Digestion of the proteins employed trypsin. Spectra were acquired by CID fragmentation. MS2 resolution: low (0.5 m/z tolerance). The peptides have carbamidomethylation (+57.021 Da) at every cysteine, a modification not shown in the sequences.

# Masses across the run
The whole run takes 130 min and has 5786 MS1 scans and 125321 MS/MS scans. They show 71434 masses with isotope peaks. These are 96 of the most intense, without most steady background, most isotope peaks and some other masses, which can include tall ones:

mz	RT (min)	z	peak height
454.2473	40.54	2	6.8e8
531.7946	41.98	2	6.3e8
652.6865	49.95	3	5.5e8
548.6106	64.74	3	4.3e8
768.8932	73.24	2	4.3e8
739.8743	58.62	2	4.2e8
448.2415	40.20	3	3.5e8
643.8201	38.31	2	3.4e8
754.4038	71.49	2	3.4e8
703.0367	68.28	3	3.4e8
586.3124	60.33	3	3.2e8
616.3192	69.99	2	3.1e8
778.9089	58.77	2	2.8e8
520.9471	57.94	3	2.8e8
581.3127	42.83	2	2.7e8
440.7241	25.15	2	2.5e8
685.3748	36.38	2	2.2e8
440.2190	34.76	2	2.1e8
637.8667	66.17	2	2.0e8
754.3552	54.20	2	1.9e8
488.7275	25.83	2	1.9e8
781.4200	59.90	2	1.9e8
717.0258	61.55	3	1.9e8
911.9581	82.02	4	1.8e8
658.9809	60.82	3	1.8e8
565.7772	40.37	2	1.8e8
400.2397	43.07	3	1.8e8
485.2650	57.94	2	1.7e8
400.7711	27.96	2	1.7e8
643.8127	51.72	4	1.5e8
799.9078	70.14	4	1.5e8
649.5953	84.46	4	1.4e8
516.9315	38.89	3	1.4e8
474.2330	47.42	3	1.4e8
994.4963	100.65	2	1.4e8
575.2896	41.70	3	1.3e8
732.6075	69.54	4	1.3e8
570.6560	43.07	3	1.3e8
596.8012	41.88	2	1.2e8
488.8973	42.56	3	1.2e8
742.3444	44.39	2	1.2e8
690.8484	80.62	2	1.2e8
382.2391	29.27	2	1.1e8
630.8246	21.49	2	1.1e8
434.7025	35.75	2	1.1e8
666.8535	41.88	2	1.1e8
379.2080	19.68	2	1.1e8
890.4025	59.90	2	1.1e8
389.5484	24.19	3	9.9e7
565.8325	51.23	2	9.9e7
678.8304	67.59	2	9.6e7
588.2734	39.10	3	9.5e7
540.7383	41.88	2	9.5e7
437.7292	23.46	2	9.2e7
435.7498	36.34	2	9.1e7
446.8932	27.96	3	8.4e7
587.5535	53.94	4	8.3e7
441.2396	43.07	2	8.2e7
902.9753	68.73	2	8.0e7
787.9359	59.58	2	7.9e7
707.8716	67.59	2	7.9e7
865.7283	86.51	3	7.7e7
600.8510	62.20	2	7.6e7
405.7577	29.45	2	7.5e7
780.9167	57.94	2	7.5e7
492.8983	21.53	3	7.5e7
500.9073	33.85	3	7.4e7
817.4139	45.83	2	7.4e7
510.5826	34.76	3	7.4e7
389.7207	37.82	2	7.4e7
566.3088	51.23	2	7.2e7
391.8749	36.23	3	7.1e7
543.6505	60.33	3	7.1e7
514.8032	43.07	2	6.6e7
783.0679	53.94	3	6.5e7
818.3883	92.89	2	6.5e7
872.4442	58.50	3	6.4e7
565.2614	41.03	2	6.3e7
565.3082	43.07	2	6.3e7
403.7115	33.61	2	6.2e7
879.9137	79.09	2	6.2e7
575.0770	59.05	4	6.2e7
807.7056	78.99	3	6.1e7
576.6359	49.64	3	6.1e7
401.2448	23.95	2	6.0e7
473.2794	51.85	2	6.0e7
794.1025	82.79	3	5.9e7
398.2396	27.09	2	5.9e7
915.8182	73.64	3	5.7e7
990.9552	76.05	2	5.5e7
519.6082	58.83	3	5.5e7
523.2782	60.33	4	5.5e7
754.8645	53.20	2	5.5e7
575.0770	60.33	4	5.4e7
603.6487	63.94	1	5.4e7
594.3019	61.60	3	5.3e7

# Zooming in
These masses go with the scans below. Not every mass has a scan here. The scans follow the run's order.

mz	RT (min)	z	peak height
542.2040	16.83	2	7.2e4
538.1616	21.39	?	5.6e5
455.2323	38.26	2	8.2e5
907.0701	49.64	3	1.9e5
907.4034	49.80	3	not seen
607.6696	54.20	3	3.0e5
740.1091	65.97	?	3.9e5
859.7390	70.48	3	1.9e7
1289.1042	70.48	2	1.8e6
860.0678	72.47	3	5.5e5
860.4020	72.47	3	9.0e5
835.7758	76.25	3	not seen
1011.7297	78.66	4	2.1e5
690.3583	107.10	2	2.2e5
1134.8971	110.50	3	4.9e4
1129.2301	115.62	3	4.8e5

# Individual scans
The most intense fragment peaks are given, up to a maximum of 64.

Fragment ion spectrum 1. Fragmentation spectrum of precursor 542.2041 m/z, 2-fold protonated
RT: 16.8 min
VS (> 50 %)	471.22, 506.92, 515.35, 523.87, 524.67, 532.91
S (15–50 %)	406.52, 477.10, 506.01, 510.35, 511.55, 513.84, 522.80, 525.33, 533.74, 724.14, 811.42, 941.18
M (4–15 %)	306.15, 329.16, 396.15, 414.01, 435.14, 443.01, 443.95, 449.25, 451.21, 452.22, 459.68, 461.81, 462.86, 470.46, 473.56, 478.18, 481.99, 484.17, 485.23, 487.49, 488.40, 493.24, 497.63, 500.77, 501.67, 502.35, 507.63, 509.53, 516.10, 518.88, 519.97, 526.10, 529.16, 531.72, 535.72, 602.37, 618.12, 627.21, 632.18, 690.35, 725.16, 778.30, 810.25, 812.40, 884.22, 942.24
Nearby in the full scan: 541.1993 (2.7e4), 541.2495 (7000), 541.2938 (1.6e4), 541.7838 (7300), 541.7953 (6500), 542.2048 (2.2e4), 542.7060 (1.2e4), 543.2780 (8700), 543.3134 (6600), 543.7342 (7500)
Fragment annotation:
306.15	y2
435.14	y3
724.14	y5
884.22	y6
941.18	y7
471.22	y7++
506.92	y8++
519.97	b5
778.30	b7
532.91	parent-H2O++
725.16	y5 isotope
942.24	y7 isotope
Best candidate: AAGCCEEMR (99%)

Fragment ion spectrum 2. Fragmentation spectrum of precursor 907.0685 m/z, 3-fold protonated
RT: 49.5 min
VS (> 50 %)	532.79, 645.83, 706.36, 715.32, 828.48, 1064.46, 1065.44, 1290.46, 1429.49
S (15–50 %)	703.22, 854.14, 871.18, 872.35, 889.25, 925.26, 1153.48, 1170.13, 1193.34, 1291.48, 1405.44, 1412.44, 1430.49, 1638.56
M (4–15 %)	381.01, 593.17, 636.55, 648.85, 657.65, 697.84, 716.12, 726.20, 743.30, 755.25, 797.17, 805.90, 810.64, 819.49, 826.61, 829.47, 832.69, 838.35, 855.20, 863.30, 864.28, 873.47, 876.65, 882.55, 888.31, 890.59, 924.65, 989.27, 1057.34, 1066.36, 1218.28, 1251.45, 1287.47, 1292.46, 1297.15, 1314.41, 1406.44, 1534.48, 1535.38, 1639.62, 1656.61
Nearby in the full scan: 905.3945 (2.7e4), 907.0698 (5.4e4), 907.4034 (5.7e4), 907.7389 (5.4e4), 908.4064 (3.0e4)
Fragment annotation:
381.01	y3
838.35	y7
1064.46	y9
532.79	y9++
1193.34	y10
1290.46	y11
645.83	y11++
1405.44	y12
703.22	y12++
1534.48	y13
925.26	y15++
989.27	y16++
1153.48	y19++
1218.28	y20++
743.30	b6
871.18	b7
1057.34	b8
593.17	b9++
1314.41	b10
657.65	b10++
1429.49	b11
715.32	b11++
828.48	b13++
876.65	b14++
1170.13	b19++
1251.45	b20++
726.20	b6-NH3
706.36	b11-H2O++
1065.44	y9 isotope
1291.48	y11 isotope
1406.44	y12 isotope
1430.49	b11 isotope
1535.38	y13 isotope
Best candidate: QREPTMQWQEDPEPEDENVYAK (99%)

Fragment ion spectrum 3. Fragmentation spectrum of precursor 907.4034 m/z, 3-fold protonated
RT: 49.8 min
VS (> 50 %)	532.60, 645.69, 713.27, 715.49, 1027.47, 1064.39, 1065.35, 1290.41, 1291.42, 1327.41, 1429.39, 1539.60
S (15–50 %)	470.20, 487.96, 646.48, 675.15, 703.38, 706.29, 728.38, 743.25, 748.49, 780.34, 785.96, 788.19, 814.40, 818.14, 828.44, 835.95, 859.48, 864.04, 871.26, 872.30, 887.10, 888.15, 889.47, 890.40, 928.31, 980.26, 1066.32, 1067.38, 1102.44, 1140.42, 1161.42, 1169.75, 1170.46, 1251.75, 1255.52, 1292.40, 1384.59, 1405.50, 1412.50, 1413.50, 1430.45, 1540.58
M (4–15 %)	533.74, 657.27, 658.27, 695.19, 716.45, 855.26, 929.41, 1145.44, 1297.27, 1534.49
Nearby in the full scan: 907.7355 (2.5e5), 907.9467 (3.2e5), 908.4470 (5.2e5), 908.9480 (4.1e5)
Fragment annotation:
1064.39	y9
532.60	y9++
1290.41	y11
645.69	y11++
1405.50	y12
703.38	y12++
1534.49	y13
743.25	b6
871.26	b7
1429.39	b11
715.49	b11++
828.44	b13++
1169.75	b19++
1251.75	b20++
706.29	b11-H2O++ or y6-NH3
872.30	b7 isotope
1065.35	y9 isotope
1291.42	y11 isotope
1430.45	b11 isotope
Best candidate: QREPTMQWQEDPEPEDENVYAK with an M+1 precursor (75%)

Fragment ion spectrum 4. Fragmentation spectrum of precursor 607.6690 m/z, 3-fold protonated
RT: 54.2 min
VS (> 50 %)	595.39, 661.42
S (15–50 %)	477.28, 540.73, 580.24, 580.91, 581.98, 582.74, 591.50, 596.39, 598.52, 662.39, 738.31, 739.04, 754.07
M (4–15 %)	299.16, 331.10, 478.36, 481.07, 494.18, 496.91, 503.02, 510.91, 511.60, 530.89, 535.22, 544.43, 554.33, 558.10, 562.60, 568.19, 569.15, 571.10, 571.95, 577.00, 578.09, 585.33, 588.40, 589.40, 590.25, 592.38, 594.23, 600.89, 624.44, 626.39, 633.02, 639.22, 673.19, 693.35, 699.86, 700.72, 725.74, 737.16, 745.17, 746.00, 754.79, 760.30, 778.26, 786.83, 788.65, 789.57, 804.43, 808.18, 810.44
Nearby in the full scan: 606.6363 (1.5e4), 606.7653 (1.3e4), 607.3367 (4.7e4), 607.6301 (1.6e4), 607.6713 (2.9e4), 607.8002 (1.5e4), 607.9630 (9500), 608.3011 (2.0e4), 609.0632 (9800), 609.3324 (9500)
Fragment annotation:
477.28	y8++
633.02	y11++
661.42	y12++
754.07	y14++
810.44	y15++
639.22	b7-H2O
540.73	b11++ or y15+++
Best candidate: EAIGQGTPIPDLPEVKR with an M+1 precursor (99%)

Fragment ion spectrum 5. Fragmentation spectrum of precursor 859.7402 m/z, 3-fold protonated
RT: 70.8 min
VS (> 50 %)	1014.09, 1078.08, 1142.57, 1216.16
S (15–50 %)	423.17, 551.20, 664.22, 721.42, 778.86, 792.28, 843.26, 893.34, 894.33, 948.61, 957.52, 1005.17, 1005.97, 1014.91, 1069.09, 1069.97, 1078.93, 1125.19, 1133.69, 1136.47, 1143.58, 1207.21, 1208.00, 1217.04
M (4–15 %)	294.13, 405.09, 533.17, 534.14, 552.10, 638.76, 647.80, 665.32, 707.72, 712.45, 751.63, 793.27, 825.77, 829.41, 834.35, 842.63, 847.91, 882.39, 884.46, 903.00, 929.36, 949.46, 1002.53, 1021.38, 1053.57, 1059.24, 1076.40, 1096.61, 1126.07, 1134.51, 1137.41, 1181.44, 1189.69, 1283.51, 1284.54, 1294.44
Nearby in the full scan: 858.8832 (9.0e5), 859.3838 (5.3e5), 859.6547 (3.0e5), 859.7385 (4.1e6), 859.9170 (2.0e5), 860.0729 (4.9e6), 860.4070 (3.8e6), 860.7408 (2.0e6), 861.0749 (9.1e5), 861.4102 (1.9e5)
Fragment annotation:
294.13	y2
423.17	y3
551.20	y4
664.22	y5
792.28	y6
893.34	y7
1021.38	y8
1136.47	y9
1283.51	y10
707.72	y11++
751.63	y12++
929.36	b10
1076.40	b11
1294.44	b13
647.80	b13++
721.42	b14++
778.86	b15++
843.26	b16++
957.52	b18++
1014.09	b19++
1078.08	b20++
1142.57	b21++
1216.16	b22++
405.09	y3-H2O
533.17	y4-H2O
534.14	y4-NH3
638.76	b13-H2O++
712.45	b14-H2O++
884.46	b17-H2O++
1069.09	b20-H2O++
552.10	y4 isotope
665.32	y5 isotope
793.27	y6 isotope
894.33	y7 isotope
1137.41	y9 isotope
1284.54	y10 isotope
Best candidate: RAGAEGSSNVFSMFDQTQIQEFK (99%)

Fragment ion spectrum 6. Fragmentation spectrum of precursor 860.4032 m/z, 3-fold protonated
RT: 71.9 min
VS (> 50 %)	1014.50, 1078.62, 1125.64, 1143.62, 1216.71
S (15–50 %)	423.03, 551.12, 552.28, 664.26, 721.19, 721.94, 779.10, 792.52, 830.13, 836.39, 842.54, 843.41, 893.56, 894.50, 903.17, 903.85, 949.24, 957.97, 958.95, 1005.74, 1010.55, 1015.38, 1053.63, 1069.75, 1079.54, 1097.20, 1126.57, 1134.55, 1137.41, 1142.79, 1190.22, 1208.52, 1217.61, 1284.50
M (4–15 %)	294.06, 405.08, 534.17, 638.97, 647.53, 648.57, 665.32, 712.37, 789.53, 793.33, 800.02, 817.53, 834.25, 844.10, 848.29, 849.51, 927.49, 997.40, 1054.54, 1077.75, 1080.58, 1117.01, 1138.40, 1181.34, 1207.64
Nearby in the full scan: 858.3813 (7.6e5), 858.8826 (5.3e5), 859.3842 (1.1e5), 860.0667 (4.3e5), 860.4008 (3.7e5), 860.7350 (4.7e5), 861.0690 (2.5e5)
Fragment annotation:
294.06	y2
423.03	y3
551.12	y4
664.26	y5
792.52	y6
1137.41	y9
1284.50	y10
830.13	b9
721.19	b14++
779.10	b15++
957.97	b18++
1014.50	b19++
1078.62	b20++
1142.79	b21++
1216.71	b22++
405.08	y3-H2O
534.17	y4-NH3
712.37	b14-H2O++
1207.64	b22-H2O++
893.56	y7 or b17++
552.28	y4 isotope
665.32	y5 isotope
793.33	y6 isotope
1138.40	y9 isotope
Best candidate: RAGAEGSSNVFSMFDQ[Deamidated]TQIQEFK with an M+1 precursor (85%)

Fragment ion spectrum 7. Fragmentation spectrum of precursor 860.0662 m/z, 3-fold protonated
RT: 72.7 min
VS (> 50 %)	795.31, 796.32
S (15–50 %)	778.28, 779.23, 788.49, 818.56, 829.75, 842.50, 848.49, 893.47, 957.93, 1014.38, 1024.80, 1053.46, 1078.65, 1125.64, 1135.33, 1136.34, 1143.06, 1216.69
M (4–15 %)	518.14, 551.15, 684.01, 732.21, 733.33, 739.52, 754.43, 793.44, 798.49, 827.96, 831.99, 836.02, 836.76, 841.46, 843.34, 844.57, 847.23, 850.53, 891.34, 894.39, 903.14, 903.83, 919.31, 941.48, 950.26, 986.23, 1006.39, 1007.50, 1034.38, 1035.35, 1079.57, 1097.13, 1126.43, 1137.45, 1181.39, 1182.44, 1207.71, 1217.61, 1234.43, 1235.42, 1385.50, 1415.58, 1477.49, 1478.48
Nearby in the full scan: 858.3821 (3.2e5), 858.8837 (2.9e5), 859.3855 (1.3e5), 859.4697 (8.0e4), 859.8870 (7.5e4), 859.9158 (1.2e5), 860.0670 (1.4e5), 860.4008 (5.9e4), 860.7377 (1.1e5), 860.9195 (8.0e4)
Against scan 5, this peptide measures about 0.98 Da heavier. Shared peaks include that scan's b18++, b19++, b21++ and y4.
Fragment annotation:
551.15	y4
793.44	y6
1415.58	y11
893.47	b17++
957.93	b18++
1014.38	b19++
1078.65	b20++
1143.06	b21++
1216.69	b22++
1207.71	b22-H2O++
Best candidate: RAGAEGSSNVFSMFDQTQ[Deamidated]IQEFK (70%); else RAGAEGSSNVFSMFDQ[Deamidated]TQIQEFK (10%)

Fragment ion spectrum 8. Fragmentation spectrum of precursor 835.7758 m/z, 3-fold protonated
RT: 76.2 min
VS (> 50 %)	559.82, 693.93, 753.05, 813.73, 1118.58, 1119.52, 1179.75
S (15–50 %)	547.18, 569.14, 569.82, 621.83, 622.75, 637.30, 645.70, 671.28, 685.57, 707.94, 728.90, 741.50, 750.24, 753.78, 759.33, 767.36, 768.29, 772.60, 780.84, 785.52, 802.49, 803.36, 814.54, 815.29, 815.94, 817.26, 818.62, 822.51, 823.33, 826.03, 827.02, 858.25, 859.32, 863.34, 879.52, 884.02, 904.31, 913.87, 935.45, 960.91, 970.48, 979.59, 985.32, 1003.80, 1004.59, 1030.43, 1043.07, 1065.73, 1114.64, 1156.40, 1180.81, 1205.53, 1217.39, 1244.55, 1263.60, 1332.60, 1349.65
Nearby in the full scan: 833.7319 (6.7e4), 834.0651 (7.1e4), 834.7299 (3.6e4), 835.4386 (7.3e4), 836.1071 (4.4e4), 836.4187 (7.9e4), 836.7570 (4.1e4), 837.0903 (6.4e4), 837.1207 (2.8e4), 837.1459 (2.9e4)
Fragment annotation:
547.18	y4
858.25	y7
1118.58	y9
559.82	y9++
1205.53	y10
1349.65	y12
621.83	b12++
693.93	b14++
979.59	b19++
1030.43	b20++
1179.75	b22++
863.34	b17-H2O++
913.87	b18-H2O++
970.48	b19-H2O++
859.32	y7 isotope
1119.52	y9 isotope
Best candidate: RGDEIALDATISGSPYPTITWIK with an M+1 precursor (40%)

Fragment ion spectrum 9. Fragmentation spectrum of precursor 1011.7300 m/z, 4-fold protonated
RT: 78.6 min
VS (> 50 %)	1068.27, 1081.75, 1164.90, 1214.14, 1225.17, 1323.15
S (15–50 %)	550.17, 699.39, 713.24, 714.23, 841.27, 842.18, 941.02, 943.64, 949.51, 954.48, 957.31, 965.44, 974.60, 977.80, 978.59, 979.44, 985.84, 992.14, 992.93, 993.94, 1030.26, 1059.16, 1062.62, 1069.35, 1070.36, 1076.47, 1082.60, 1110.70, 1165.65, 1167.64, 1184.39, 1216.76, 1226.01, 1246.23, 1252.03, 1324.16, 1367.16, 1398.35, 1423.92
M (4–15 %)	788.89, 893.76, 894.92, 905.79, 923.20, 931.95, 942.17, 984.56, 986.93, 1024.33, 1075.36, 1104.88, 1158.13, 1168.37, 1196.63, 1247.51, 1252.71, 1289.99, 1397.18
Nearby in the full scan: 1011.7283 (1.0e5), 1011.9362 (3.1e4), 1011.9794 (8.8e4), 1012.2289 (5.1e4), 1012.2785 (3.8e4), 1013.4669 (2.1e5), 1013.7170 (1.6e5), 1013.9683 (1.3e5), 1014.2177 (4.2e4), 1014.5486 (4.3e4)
Fragment annotation:
550.17	y4
713.24	y5
841.27	y6
954.48	y7
1196.63	y9
1398.35	y11
949.51	b17++
1081.75	b19++
1167.64	b21++
1225.17	b22++
1323.15	b24++
1423.92	b26++
1214.14	b32+++
1252.03	b33+++
1075.36	b10-H2O
1068.27	y8 or b29+++
714.23	y5 isotope
Best candidate: HNDVVPTMAQGVLEYKDTYGDDPVSN[Deamidated]QNIQYFLDR with an M+1 precursor (70%); else HN[Deamidated]DVVPTMAQGVLEYKDTYGDDPVSNQNIQYFLDR with an M+1 precursor (15%)

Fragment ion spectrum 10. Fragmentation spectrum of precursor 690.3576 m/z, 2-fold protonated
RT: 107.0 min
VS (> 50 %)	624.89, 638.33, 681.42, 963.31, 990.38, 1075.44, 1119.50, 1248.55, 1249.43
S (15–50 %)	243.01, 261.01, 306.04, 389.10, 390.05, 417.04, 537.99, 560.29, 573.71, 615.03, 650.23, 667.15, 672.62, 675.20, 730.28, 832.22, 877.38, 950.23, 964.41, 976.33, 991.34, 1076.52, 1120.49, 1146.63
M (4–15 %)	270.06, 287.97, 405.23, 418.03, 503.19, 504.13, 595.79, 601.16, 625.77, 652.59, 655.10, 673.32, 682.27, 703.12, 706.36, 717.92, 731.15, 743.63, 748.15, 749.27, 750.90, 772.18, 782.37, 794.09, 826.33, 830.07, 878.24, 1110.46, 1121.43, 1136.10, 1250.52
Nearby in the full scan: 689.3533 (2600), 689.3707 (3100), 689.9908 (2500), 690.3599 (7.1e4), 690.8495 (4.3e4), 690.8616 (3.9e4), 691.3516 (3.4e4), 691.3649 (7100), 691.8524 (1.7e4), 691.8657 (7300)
Fragment annotation:
261.01	y2
390.05	y3
503.19	y4
650.23	y5
963.31	y8
1110.46	y9
270.06	b3
417.04	b4
730.28	b7
877.38	b8
990.38	b9
1119.50	b10
1248.55	b11
243.01	y2-H2O
389.10	a4
681.42	parent-H2O++
418.03	b4 isotope
731.15	b7 isotope
878.24	b8 isotope
964.41	y8 isotope
991.34	b9 isotope
1120.49	b10 isotope
1249.43	b11 isotope
Best candidate: VGLFPTDFLEEI (99%)

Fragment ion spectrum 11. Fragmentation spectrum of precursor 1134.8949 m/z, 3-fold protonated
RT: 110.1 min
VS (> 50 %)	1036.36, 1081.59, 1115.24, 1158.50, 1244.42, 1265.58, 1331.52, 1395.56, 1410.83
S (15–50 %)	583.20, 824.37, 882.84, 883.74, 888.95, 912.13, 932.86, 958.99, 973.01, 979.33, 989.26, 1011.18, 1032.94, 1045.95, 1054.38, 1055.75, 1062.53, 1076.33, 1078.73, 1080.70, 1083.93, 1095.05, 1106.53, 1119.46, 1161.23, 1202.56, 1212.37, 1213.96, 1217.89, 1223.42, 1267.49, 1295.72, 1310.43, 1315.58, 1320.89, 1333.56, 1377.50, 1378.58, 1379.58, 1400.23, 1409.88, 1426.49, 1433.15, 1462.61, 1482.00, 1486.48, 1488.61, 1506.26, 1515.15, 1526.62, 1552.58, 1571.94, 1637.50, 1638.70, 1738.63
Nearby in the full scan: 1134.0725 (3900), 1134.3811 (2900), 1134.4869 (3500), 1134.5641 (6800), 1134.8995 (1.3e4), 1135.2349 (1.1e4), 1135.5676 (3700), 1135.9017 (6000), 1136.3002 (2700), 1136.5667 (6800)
Fragment annotation:
1331.52	y11
882.84	y15++
932.86	y16++
989.26	y17++
1045.95	y18++
1212.37	y20++
1515.15	y26++
583.20	b6
979.33	b10
1036.36	b19++
1377.50	b25++
Best candidate: GGEEPLPEGLFWLLVTGQM[Oxidation]PTEEQVSWLSR with an M+1 precursor (50%); else GGEEPLPEGLFWLLVTGQ[Deamidated]M[Oxidation]PTEEQVSWLSR (10%)

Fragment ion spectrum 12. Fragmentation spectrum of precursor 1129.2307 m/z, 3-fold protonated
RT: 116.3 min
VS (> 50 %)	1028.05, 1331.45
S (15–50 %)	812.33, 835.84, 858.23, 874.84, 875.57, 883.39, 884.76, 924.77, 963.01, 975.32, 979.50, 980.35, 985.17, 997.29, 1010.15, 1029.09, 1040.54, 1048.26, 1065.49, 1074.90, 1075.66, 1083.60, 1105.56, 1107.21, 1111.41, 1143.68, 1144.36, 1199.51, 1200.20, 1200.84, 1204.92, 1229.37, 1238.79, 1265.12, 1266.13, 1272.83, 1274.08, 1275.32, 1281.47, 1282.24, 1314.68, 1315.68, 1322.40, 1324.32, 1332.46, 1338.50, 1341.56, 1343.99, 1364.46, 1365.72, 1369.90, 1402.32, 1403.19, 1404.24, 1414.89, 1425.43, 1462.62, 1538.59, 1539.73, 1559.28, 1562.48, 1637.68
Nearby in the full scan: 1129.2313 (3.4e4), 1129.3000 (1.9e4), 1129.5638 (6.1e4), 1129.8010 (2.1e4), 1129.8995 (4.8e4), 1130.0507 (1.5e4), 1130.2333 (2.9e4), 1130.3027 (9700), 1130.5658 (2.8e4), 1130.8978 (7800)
Fragment annotation:
1331.45	y11
1462.62	y12
874.84	y15++
924.77	y16++
1402.32	y24++
979.50	b10
1425.43	b13
1538.59	b14
1637.68	b15
1028.05	b19++
1369.90	b25++
1404.24	b26-H2O++
1332.46	y11 isotope
1539.73	b14 isotope
Best candidate: GGEEPLPEGLFWLLVTGQMPTEEQVSWLSR (90%)

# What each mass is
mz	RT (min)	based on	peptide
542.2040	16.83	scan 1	AAGCCEEMR
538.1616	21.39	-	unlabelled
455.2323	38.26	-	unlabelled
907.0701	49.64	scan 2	QREPTMQWQEDPEPEDENVYAK
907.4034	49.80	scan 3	QREPTMQWQEDPEPEDENVYAK with an M+1 precursor (uncertain)
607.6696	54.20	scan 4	EAIGQGTPIPDLPEVKR with an M+1 precursor
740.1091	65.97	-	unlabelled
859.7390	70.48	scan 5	RAGAEGSSNVFSMFDQTQIQEFK
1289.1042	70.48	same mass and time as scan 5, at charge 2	RAGAEGSSNVFSMFDQTQIQEFK
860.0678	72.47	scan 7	RAGAEGSSNVFSMFDQTQ[Deamidated]IQEFK (uncertain)
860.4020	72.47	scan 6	RAGAEGSSNVFSMFDQ[Deamidated]TQIQEFK with an M+1 precursor
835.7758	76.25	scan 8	RGDEIALDATISGSPYPTITWIK with an M+1 precursor (only a guess)
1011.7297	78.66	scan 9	HNDVVPTMAQGVLEYKDTYGDDPVSN[Deamidated]QNIQYFLDR with an M+1 precursor (uncertain)
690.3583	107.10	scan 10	VGLFPTDFLEEI
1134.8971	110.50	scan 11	GGEEPLPEGLFWLLVTGQM[Oxidation]PTEEQVSWLSR with an M+1 precursor (uncertain)
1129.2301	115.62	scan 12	GGEEPLPEGLFWLLVTGQMPTEEQVSWLSR